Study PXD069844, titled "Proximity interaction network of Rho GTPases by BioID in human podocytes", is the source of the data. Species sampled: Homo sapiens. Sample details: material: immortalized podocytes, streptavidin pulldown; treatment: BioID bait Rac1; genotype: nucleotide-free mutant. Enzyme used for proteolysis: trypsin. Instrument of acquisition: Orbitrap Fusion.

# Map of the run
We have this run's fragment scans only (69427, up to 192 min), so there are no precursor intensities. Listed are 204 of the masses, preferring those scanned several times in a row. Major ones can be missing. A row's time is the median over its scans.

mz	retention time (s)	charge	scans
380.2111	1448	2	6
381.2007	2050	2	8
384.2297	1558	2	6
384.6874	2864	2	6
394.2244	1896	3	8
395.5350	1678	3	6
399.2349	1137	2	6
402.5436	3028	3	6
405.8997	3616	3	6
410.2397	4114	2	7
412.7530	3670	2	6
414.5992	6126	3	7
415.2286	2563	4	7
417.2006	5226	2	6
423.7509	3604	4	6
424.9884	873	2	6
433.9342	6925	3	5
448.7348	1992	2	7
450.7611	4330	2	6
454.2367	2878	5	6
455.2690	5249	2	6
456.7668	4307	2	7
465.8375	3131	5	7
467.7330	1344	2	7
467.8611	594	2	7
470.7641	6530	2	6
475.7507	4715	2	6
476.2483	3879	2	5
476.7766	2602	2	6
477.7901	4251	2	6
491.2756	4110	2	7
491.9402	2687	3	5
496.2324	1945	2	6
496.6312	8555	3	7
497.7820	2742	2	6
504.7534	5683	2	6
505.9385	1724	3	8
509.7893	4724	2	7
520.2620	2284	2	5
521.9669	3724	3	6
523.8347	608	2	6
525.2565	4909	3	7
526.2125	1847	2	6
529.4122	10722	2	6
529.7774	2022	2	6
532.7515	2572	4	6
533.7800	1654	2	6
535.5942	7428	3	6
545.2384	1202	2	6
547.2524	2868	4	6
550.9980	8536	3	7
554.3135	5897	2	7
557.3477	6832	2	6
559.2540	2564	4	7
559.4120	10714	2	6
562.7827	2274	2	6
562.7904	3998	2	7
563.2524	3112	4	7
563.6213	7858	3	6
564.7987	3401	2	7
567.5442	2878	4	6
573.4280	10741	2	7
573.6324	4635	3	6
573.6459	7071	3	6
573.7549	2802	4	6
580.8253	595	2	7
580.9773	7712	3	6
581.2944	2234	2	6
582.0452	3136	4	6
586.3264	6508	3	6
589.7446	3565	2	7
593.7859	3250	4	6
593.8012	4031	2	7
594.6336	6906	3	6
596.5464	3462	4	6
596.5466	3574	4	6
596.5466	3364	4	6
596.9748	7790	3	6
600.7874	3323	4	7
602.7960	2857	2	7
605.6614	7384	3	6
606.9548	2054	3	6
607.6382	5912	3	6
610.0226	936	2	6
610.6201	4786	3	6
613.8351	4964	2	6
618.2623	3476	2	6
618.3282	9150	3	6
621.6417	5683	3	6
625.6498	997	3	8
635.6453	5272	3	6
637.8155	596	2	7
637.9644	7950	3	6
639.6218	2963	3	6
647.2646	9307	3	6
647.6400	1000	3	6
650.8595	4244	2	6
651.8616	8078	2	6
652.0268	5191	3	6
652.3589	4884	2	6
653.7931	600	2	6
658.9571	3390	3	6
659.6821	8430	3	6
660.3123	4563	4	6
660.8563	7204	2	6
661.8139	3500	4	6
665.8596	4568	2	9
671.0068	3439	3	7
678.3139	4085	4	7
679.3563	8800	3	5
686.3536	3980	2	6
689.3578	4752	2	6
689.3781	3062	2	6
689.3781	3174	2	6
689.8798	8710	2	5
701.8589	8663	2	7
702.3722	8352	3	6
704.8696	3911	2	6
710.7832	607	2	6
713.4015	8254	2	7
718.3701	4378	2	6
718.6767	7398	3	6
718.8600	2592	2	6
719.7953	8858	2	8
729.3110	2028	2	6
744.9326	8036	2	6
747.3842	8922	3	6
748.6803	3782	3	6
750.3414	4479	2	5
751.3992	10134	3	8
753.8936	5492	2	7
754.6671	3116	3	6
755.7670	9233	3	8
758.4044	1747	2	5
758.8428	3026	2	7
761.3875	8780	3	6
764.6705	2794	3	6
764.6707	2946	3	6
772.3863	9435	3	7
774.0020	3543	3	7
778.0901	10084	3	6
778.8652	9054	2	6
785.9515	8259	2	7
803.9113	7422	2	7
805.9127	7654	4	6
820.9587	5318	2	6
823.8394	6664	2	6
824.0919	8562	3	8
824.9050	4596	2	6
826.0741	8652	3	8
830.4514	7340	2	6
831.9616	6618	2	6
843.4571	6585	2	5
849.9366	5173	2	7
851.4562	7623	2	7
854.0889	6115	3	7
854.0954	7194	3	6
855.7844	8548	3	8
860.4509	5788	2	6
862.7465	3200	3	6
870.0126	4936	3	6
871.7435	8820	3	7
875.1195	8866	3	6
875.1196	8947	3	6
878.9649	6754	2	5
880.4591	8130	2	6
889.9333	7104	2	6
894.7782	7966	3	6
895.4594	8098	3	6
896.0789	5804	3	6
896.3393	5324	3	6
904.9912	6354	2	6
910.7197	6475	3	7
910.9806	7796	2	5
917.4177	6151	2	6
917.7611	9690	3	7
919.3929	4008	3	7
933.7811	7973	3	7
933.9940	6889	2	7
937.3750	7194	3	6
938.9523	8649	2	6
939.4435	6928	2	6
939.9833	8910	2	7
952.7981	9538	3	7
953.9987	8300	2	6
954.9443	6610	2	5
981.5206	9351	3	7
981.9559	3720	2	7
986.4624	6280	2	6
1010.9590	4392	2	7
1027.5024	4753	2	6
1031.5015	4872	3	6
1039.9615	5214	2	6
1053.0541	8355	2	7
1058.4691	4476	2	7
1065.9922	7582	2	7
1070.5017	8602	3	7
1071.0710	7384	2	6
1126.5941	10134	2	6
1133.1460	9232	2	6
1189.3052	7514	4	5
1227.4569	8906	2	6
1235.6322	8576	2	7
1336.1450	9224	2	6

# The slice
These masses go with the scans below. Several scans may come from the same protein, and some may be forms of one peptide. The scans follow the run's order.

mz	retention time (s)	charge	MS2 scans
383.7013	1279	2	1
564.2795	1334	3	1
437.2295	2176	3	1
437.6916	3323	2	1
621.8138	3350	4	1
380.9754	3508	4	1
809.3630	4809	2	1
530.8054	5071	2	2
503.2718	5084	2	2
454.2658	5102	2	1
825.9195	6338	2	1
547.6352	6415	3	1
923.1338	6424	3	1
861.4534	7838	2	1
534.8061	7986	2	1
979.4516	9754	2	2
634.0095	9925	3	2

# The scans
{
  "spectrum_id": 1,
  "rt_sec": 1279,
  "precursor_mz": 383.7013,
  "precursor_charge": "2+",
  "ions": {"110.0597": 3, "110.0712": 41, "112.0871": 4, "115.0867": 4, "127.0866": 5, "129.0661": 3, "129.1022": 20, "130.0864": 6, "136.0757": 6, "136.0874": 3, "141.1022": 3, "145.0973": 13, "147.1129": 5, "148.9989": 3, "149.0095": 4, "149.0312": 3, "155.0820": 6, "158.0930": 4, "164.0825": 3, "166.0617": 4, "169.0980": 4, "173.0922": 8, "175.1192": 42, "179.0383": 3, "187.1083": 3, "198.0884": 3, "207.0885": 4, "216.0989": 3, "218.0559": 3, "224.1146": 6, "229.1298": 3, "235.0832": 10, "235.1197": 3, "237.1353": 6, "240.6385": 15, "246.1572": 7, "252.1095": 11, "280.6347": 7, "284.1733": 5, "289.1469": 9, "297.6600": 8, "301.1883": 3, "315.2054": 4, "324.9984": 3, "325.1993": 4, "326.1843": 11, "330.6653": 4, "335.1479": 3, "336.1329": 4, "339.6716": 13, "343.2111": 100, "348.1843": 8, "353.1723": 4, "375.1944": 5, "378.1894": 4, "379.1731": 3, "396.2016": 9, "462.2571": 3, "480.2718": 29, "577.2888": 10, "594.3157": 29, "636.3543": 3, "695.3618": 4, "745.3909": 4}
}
Peptide candidates:
#1 ATNHPAR - near certain, 99%
From: Rho GTPase-activating protein 31 (ARHGAP31, Q2M1Z3)
Peak identities: 175.1192 is y1 | 246.1572 is y2 | 343.2111 is y3 | 480.2718 is y4 | 240.6385 is y4++ | 594.3157 is y5 | 297.6600 is y5++ | 695.3618 is y6 | 348.1843 is y6++ | 173.0922 is b2 | 158.0930 is y1-NH3 | 229.1298 is y2-NH3 | 325.1993 is y3-H2O | 326.1843 is y3-NH3 | 462.2571 is y4-H2O | 577.2888 is y5-NH3 | 289.1469 is y5-NH3++ | 339.6716 is y6-NH3++ | 155.0820 is b2-H2O | 145.0973 is a2 | 375.1944 is p-NH3++ | 141.1022 is internal PA-CO | 169.0980 is internal PA | 198.0884 is internal TN-H2O | 216.0989 is internal TN | 224.1146 is internal NH-CO | 235.1197 is internal HP | 252.1095 is internal NH | 110.0712 is immonium H | 112.0871 is immonium R-NH3

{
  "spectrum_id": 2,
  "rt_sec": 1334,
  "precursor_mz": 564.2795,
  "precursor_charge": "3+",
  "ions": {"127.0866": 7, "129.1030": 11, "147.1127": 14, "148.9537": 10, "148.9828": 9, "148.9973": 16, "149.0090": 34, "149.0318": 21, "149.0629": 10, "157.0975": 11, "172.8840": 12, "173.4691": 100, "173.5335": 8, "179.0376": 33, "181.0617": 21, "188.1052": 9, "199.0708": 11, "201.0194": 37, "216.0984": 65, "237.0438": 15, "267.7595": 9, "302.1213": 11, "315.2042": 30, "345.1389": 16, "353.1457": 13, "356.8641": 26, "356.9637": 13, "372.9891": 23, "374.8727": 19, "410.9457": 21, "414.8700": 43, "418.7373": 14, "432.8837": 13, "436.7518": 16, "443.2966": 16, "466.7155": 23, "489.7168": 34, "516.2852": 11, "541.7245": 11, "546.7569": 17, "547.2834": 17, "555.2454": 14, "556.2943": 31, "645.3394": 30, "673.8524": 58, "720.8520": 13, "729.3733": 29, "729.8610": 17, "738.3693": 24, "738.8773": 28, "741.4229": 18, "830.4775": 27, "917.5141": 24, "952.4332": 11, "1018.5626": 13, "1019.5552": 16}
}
Peptide candidates:
#1 SQEGPSSTSGTTQKPAK - near certain, 99%
From: Rho GTPase-activating protein 31 (ARHGAP31, Q2M1Z3)
Peak identities: 147.1127 is y1 | 315.2042 is y3 | 443.2966 is y4 | 830.4775 is y8 | 917.5141 is y9 | 1018.5626 is y10 | 645.3394 is y13++ | 673.8524 is y14++ | 738.3693 is y15++ | 216.0984 is b2 | 345.1389 is b3 | 129.1030 is y1-H2O | 729.3733 is y15-H2O++ | 729.8610 is y15-NH3++ | 199.0708 is b2-NH3 | 188.1052 is a2 | 738.8773 is y15++ isotope

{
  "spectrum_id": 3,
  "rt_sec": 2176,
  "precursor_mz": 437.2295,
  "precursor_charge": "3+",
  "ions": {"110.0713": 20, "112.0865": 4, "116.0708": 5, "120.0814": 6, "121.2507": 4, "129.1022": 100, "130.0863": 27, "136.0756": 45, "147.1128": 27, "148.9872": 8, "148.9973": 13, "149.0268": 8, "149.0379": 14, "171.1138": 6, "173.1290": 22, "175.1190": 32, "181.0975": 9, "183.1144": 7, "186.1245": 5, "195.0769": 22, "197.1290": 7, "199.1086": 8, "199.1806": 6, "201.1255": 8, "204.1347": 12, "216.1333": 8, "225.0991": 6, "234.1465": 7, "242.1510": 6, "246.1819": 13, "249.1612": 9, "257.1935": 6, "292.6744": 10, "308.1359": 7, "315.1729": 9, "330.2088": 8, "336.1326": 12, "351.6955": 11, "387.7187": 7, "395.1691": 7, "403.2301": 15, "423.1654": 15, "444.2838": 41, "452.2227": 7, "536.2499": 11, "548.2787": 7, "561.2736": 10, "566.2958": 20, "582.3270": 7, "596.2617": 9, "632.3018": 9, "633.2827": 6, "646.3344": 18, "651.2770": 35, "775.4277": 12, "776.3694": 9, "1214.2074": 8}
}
Peptide candidates:
#1 [Gln->pyro-Glu]-QSHSLDSKPTVK - near certain, 99%
From: Rho GTPase-activating protein 31 (ARHGAP31, Q2M1Z3)
Peak identities: 147.1128 is y1 | 246.1819 is y2 | 444.2838 is y4 | 330.2088 is y6++ | 387.7187 is y7++ | 336.1326 is b3 | 423.1654 is b4 | 536.2499 is b5 | 651.2770 is b6 | 129.1022 is y1-H2O | 130.0863 is y1-NH3 | 308.1359 is a3 | 395.1691 is a4 | 110.0713 is immonium H

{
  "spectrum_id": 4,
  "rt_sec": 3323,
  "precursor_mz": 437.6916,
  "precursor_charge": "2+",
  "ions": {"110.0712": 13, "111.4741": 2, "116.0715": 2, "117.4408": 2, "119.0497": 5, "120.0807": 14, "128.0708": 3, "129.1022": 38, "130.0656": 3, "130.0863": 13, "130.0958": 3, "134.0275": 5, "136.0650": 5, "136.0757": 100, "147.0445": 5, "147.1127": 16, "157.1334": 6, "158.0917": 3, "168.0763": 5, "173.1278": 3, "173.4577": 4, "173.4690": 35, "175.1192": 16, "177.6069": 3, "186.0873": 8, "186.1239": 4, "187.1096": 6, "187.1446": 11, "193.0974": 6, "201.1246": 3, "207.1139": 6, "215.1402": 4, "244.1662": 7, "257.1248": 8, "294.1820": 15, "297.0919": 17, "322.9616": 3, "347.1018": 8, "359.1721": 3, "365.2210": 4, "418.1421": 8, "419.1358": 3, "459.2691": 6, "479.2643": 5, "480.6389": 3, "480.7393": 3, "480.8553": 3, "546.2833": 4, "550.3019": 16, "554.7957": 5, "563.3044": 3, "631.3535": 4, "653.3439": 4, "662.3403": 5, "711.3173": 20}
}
Peptide candidates:
#1 YC[Carboxymethyl]ANAFK - near certain, 99%
From: ATP-binding cassette sub-family E member 1 (ABCE1, P61221)
Peak identities: 147.1127 is y1 | 294.1820 is y2 | 365.2210 is y3 | 479.2643 is y4 | 550.3019 is y5 | 711.3173 is y6 | 129.1022 is y1-H2O | 130.0863 is y1-NH3 | 297.0919 is a2 | 158.0917 is internal AN-CO | 186.0873 is internal AN | 257.1248 is internal ANA | 347.1018 is internal C[Carboxymethyl]AN | 418.1421 is internal C[Carboxymethyl]ANA | 120.0807 is immonium F | 136.0757 is immonium Y

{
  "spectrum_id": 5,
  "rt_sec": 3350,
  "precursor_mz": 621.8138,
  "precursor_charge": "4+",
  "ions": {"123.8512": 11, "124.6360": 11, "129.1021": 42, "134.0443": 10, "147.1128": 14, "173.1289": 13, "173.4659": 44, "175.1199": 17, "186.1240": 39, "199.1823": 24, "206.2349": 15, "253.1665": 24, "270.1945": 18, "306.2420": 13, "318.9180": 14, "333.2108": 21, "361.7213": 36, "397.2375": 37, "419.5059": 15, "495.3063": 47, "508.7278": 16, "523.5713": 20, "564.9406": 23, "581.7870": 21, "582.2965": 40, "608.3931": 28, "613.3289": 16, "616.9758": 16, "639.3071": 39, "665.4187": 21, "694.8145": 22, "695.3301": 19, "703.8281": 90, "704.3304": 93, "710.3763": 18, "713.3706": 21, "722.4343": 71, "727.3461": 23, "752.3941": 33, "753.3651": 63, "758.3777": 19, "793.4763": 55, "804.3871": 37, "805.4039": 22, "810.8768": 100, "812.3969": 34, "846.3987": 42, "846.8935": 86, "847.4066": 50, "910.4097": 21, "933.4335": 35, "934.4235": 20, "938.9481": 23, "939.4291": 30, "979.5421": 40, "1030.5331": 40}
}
Peptide candidates:
#1 LRPGALGGAADVEDTKEGEDEAKR - near certain, 99%
From: 1-phosphatidylinositol 4,5-bisphosphate phosphodiesterase beta-3 (PLCB3, Q01970)
Peak identities: 175.1199 is y1 | 804.3871 is y7 | 933.4335 is y8 | 581.7870 is y10++ | 639.3071 is y11++ | 703.8281 is y12++ | 753.3651 is y13++ | 810.8768 is y14++ | 846.3987 is y15++ | 910.4097 is y17++ | 938.9481 is y18++ | 270.1945 is b2 | 495.3063 is b5 | 608.3931 is b6 | 665.4187 is b7 | 333.2108 is b7++ | 722.4343 is b8 | 361.7213 is b8++ | 793.4763 is b9 | 397.2375 is b9++ | 979.5421 is b11 | 704.3304 is b21+++ | 694.8145 is y12-H2O++ | 253.1665 is b2-NH3

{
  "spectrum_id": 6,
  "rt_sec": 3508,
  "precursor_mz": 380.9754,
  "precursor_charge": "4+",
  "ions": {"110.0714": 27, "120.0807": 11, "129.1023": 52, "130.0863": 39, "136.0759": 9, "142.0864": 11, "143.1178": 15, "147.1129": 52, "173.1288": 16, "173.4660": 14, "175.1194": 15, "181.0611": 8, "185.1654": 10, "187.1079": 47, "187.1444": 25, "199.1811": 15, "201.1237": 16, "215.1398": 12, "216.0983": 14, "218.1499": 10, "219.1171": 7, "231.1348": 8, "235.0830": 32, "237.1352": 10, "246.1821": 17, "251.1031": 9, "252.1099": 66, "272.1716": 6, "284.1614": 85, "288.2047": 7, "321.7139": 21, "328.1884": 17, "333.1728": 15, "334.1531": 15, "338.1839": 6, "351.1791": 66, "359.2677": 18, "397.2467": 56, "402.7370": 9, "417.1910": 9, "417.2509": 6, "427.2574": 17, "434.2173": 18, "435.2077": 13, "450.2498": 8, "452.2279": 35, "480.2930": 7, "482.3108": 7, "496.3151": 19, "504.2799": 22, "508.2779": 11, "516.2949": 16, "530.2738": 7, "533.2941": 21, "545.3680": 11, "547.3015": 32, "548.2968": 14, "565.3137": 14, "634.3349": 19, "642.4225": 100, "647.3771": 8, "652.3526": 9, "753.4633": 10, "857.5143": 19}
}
Peptide candidates:
#1 VNHVTLSQPK[Carboxymethyl]IVK - likely, 75%
#2 something else - long shot, 25%
From: Beta-2-microglobulin (B2M, P61769), if the peptide is right
Peak identities: 147.1129 is y1 | 246.1821 is y2 | 359.2677 is y3 | 545.3680 is y4 | 642.4225 is y5 | 321.7139 is y5++ | 857.5143 is y7 | 351.1791 is b3 | 450.2498 is b4 | 129.1023 is y1-H2O | 130.0863 is y1-NH3 | 333.1728 is b3-H2O | 334.1531 is b3-NH3 | 338.1839 is internal HVT | 397.2467 is internal PK[Carboxymethyl]I | 452.2279 is internal NHVT | 496.3151 is internal PK[Carboxymethyl]IV | 110.0714 is immonium H

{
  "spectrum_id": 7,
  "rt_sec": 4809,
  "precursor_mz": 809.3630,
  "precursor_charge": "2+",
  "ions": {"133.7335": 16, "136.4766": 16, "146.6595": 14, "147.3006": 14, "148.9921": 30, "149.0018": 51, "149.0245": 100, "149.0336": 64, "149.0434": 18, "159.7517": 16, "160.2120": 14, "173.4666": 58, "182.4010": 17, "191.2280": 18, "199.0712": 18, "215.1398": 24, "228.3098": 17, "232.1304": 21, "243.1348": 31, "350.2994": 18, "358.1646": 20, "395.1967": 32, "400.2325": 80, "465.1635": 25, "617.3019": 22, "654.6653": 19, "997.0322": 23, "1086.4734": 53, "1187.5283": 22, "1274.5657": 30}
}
Peptide candidates:
#1 LETSTSC[Carboxymethyl]FYQPQR - very likely, 90%
From: Rho GTPase-activating protein 31 (ARHGAP31, Q2M1Z3)
Peak identities: 400.2325 is y3 | 1086.4734 is y8 | 1187.5283 is y9 | 1274.5657 is y10 | 243.1348 is b2 | 215.1398 is a2

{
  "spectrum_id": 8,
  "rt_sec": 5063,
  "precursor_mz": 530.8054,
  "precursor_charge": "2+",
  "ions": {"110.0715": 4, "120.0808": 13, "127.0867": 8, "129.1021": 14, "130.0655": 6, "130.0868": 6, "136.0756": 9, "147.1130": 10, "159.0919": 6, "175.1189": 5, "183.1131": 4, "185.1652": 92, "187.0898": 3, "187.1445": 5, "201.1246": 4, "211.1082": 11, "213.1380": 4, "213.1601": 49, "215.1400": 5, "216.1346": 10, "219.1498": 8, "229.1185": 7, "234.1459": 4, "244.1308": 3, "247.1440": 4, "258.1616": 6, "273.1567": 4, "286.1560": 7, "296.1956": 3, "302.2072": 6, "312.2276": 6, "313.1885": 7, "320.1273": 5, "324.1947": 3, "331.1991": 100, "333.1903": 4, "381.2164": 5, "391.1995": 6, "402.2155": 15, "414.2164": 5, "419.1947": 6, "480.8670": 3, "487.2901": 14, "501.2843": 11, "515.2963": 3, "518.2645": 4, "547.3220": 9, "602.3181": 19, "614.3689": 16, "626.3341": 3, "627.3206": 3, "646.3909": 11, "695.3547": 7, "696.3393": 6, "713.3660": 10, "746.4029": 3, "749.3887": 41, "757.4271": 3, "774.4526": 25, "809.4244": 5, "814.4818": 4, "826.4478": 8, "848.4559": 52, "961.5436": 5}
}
Peptide candidates:
#1 VIVFDGVPSK - near certain, 99%
From: ATP-binding cassette sub-family E member 1 (ABCE1, P61221)
Peak identities: 147.1130 is y1 | 234.1459 is y2 | 331.1991 is y3 | 487.2901 is y5 | 602.3181 is y6 | 749.3887 is y7 | 848.4559 is y8 | 961.5436 is y9 | 213.1601 is b2 | 312.2276 is b3 | 129.1021 is y1-H2O | 130.0868 is y1-NH3 | 216.1346 is y2-H2O | 313.1885 is y3-H2O | 185.1652 is a2 | 219.1498 is internal VF-CO | 247.1440 is internal VF | 320.1273 is internal FDG | 419.1947 is internal VFDG | 120.0808 is immonium F

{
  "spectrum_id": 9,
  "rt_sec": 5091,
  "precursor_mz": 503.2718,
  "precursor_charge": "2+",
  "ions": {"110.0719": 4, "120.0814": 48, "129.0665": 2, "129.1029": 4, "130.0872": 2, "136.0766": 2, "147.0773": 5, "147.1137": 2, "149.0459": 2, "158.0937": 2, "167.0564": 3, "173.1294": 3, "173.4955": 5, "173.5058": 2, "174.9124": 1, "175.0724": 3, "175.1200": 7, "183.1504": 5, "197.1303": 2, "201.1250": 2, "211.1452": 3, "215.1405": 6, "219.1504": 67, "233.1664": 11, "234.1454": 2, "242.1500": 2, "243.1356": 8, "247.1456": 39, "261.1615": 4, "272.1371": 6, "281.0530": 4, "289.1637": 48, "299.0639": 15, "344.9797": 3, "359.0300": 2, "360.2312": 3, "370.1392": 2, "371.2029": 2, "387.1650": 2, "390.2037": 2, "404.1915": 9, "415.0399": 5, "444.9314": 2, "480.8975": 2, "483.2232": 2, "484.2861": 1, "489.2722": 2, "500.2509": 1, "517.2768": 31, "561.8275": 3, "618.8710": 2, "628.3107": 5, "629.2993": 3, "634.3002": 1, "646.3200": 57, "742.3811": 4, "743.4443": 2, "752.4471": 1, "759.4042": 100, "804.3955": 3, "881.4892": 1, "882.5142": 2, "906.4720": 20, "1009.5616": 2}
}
Peptide candidates:
#1 VFLEIDNR - near certain, 99%
From: Neurogenic locus notch homolog protein 2 (NOTCH2, Q04721)
Peak identities: 175.1200 is y1 | 289.1637 is y2 | 404.1915 is y3 | 517.2768 is y4 | 646.3200 is y5 | 759.4042 is y6 | 906.4720 is y7 | 247.1456 is b2 | 360.2312 is b3 | 489.2722 is b4 | 158.0937 is y1-NH3 | 272.1371 is y2-NH3 | 387.1650 is y3-NH3 | 500.2509 is y4-NH3 | 628.3107 is y5-H2O | 629.2993 is y5-NH3 | 742.3811 is y6-NH3 | 371.2029 is y6-H2O++ | 219.1504 is a2 | 215.1405 is internal LE-CO | 233.1664 is internal FL-CO | 243.1356 is internal LE | 261.1615 is internal FL | 390.2037 is internal FLE | 120.0814 is immonium F

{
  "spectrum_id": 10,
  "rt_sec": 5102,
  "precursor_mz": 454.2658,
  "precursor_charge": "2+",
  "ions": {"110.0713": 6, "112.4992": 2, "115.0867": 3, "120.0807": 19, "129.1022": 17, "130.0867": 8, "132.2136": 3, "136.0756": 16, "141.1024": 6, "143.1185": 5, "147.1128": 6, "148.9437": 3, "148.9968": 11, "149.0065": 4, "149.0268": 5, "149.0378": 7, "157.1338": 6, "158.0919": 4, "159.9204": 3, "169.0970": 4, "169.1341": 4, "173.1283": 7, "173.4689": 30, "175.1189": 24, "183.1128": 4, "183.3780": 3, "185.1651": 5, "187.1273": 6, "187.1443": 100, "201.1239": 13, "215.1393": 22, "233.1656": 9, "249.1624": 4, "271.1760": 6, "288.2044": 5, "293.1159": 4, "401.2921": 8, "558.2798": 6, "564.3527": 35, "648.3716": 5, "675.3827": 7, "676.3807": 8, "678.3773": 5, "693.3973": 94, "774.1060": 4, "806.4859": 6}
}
Peptide candidates:
#1 TLEYLIR - very likely, 95%
From: Rho GTPase-activating protein 31 (ARHGAP31, Q2M1Z3) (or a close relative)
Peak identities: 175.1189 is y1 | 288.2044 is y2 | 401.2921 is y3 | 564.3527 is y4 | 693.3973 is y5 | 806.4859 is y6 | 215.1393 is b2 | 158.0919 is y1-NH3 | 271.1760 is y2-NH3 | 675.3827 is y5-H2O | 187.1443 is a2 | 293.1159 is internal EY | 136.0756 is immonium Y

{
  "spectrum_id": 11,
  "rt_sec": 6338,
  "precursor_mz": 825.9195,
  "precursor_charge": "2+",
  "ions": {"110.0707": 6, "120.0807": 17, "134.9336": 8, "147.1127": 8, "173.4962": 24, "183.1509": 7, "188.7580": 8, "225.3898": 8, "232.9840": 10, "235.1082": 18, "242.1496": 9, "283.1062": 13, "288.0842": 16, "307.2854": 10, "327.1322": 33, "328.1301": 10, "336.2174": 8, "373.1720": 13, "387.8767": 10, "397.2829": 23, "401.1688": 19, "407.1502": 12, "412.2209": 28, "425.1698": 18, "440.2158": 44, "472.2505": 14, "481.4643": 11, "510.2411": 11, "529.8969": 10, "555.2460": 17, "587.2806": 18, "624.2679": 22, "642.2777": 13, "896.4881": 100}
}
Peptide candidates: not identified

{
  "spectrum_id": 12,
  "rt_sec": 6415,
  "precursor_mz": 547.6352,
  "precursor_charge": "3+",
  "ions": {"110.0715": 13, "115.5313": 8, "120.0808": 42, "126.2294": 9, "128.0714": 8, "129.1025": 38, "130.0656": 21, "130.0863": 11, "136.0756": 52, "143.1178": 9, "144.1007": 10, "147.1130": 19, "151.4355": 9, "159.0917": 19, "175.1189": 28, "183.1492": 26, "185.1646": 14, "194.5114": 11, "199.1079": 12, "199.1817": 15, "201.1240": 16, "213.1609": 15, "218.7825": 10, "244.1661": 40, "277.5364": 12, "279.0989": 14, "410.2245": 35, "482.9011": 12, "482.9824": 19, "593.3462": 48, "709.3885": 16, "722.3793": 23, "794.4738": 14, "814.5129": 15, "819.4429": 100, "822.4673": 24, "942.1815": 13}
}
Peptide candidates:
#1 KHGSLWLPEGFTLR - very likely, 90%
From: Neurogenic locus notch homolog protein 2 (NOTCH2, Q04721)
Peak identities: 175.1189 is y1 | 593.3462 is y5 | 722.3793 is y6 | 819.4429 is y7 | 410.2245 is y7++ | 709.3885 is b6 | 822.4673 is b7 | 794.4738 is a7 | 201.1240 is internal SL | 110.0715 is immonium H | 120.0808 is immonium F | 159.0917 is immonium W

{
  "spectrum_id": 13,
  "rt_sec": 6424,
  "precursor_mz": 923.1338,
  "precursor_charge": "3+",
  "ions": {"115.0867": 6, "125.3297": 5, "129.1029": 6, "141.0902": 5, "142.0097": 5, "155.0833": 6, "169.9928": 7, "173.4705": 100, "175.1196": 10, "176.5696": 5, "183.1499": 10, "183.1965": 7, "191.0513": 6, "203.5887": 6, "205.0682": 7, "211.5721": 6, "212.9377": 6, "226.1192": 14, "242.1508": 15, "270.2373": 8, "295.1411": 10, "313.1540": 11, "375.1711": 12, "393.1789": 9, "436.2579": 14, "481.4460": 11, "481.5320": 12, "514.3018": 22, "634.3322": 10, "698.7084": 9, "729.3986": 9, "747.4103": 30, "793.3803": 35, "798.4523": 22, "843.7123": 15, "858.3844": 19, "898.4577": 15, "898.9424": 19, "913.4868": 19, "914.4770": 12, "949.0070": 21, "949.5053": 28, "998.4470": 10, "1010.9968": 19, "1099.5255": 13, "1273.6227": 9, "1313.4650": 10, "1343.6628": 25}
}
Peptide candidates:
#1 IQYTQIPQPLPSQSSGEN[Deamidated]GVQPLER - very likely, 90%
From: Rho GTPase-activating protein 31 (ARHGAP31, Q2M1Z3)
Peak identities: 175.1196 is y1 | 514.3018 is y4 | 798.4523 is y7 | 913.4868 is y8 | 1099.5255 is y10 | 1273.6227 is y12 | 793.3803 is y15++ | 898.4577 is y17++ | 1010.9968 is y19++ | 242.1508 is b2 | 634.3322 is b5 | 747.4103 is b6 | 729.3986 is b6-H2O | 295.1411 is internal PSQ-H2O | 313.1540 is internal PSQ | 375.1711 is internal QYT-H2O | 393.1789 is internal QYT | 436.2579 is internal IPQP

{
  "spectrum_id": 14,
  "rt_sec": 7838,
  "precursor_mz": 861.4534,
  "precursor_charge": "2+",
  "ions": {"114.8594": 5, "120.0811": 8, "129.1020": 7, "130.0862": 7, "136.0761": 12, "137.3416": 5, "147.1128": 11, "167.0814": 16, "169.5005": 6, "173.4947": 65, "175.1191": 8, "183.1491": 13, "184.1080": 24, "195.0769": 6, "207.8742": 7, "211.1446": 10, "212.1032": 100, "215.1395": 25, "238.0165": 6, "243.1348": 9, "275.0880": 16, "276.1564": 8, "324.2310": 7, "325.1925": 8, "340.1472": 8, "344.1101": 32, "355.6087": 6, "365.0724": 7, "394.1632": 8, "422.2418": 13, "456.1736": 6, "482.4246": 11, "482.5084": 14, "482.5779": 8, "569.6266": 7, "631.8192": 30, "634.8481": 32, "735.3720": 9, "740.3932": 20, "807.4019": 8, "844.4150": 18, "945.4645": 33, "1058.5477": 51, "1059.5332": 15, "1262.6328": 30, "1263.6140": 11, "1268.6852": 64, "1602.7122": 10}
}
Peptide candidates:
#1 ELPNPLLTYELYEK - near certain, 99%
From: Rho GTPase-activating protein 31 (ARHGAP31, Q2M1Z3)
Peak identities: 147.1128 is y1 | 276.1564 is y2 | 844.4150 is y6 | 945.4645 is y7 | 1058.5477 is y8 | 1268.6852 is y10 | 634.8481 is y10++ | 740.3932 is y12++ | 243.1348 is b2 | 129.1020 is y1-H2O | 130.0862 is y1-NH3 | 215.1395 is a2 | 324.2310 is internal PLL | 394.1632 is internal TYE | 422.2418 is internal LPNP | 136.0761 is immonium Y

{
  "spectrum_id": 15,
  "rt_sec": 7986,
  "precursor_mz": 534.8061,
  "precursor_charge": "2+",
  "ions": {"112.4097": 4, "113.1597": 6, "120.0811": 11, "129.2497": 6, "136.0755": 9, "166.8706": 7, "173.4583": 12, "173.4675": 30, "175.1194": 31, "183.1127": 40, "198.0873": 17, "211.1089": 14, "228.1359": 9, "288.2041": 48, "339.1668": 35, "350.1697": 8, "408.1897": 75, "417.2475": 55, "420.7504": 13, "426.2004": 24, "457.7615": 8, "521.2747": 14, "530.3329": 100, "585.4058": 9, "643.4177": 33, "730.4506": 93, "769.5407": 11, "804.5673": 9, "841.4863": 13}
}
Peptide candidates:
#1 [Gln->pyro-Glu]-QVQSLLELR - near certain, 99%
From: 1-phosphatidylinositol 4,5-bisphosphate phosphodiesterase beta-3 (PLCB3, Q01970)
Peak identities: 175.1194 is y1 | 288.2041 is y2 | 417.2475 is y3 | 530.3329 is y4 | 643.4177 is y5 | 730.4506 is y6 | 211.1089 is b2 | 339.1668 is b3 | 426.2004 is b4 | 841.4863 is y7-NH3 | 420.7504 is y7-H2O++ | 408.1897 is b4-H2O | 521.2747 is b5-H2O | 183.1127 is a2 | 228.1359 is internal VQ

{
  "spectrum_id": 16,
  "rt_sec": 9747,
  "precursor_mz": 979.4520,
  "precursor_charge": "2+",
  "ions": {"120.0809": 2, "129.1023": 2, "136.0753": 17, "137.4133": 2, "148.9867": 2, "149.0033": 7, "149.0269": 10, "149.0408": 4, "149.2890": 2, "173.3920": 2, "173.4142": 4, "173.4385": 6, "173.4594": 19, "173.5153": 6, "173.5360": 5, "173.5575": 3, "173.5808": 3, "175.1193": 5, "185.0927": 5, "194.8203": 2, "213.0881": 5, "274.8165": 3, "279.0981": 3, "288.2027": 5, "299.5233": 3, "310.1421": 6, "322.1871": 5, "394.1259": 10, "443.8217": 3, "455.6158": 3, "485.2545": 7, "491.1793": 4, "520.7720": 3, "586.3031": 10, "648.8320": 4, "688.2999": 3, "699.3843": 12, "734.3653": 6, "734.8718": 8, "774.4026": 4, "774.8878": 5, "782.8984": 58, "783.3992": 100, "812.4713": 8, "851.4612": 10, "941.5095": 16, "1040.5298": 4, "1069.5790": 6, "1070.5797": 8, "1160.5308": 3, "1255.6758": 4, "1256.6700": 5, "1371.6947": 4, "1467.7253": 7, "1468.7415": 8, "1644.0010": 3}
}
Peptide candidates:
#1 YDDPPDWQEILTYFR - near certain, 99%
From: ATP-binding cassette sub-family E member 1 (ABCE1, P61221)
Peak identities: 175.1193 is y1 | 322.1871 is y2 | 485.2545 is y3 | 586.3031 is y4 | 699.3843 is y5 | 812.4713 is y6 | 941.5095 is y7 | 1069.5790 is y8 | 1467.7253 is y11 | 734.3653 is y11++ | 782.8984 is y12++ | 279.0981 is b2 | 394.1259 is b3 | 491.1793 is b4 | 310.1421 is internal DPP | 120.0809 is immonium F | 136.0753 is immonium Y | 734.8718 is y11++ isotope | 783.3992 is y12++ isotope | 1070.5797 is y8 isotope

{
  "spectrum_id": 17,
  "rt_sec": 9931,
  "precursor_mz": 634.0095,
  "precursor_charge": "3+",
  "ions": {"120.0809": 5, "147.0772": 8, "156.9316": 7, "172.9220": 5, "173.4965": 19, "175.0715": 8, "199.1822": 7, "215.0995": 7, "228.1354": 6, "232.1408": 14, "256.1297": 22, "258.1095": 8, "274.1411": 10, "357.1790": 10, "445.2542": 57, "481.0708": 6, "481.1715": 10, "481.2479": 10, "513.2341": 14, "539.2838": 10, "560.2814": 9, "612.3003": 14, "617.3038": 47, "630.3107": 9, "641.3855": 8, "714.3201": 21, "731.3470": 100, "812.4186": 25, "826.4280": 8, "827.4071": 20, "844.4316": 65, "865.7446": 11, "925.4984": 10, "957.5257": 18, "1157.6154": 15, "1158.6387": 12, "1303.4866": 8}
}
Peptide candidates:
#1 SSVAADVISLLLNGDGGVGR - near certain, 99%
From: Thrombomodulin (THBD, P07204)
Peak identities: 232.1408 is y2 | 445.2542 is y5 | 560.2814 is y6 | 617.3038 is y7 | 731.3470 is y8 | 844.4316 is y9 | 175.0715 is b2 | 274.1411 is b3 | 630.3107 is b7 | 714.3201 is y8-NH3 | 826.4280 is y9-H2O | 827.4071 is y9-NH3 | 256.1297 is b3-H2O | 513.2341 is b6-H2O | 612.3003 is b7-H2O | 812.4186 is b9-H2O | 925.4984 is b10-H2O | 147.0772 is a2 | 228.1354 is internal LN | 258.1095 is internal AAD | 357.1790 is internal VAAD

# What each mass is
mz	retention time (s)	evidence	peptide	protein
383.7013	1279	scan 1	ATNHPAR	ARHGAP31
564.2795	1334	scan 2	SQEGPSSTSGTTQKPAK	ARHGAP31
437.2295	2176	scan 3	[Gln->pyro-Glu]-QSHSLDSKPTVK	ARHGAP31
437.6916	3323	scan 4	YC[Carboxymethyl]ANAFK	ABCE1
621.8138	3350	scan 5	LRPGALGGAADVEDTKEGEDEAKR	PLCB3
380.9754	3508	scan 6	VNHVTLSQPK[Carboxymethyl]IVK (uncertain)	B2M, if the peptide is right
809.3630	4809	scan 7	LETSTSC[Carboxymethyl]FYQPQR	ARHGAP31
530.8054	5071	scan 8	VIVFDGVPSK	ABCE1
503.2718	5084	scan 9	VFLEIDNR	NOTCH2
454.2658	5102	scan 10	TLEYLIR	ARHGAP31 (or a close relative)
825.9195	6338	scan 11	unknown	-
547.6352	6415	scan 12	KHGSLWLPEGFTLR	NOTCH2
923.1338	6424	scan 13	IQYTQIPQPLPSQSSGEN[Deamidated]GVQPLER	ARHGAP31
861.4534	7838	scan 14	ELPNPLLTYELYEK	ARHGAP31
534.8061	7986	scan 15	[Gln->pyro-Glu]-QVQSLLELR	PLCB3
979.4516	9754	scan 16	YDDPPDWQEILTYFR	ABCE1
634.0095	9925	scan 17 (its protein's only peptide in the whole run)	SSVAADVISLLLNGDGGVGR	THBD (rests on one peptide)

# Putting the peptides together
- Scans 1, 2, 3, 7, 10, 13 and 14: 7 peptides of Rho GTPase-activating protein 31 (ARHGAP31, Q2M1Z3). These scans cover residues 101-114, 145-151, 259-265, 951-962, 1207-1248 and 1418-1430 of its 1444 residues. 1 of the peptides could also come from a close relative.
- Scans 4, 8 and 16: 3 peptides of ATP-binding cassette sub-family E member 1 (ABCE1, P61221). These scans cover residues 87-93, 134-148 and 532-541 of its 599 residues.
- Scans 5 and 15: 2 peptides of 1-phosphatidylinositol 4,5-bisphosphate phosphodiesterase beta-3 (PLCB3, Q01970). These scans cover residues 1007-1030 and 1038-1046 of its 1234 residues.
- Scans 9 and 12: 2 peptides of Neurogenic locus notch homolog protein 2 (NOTCH2, Q04721). These scans cover residues 1623-1630 and 1705-1718 of its 2471 residues.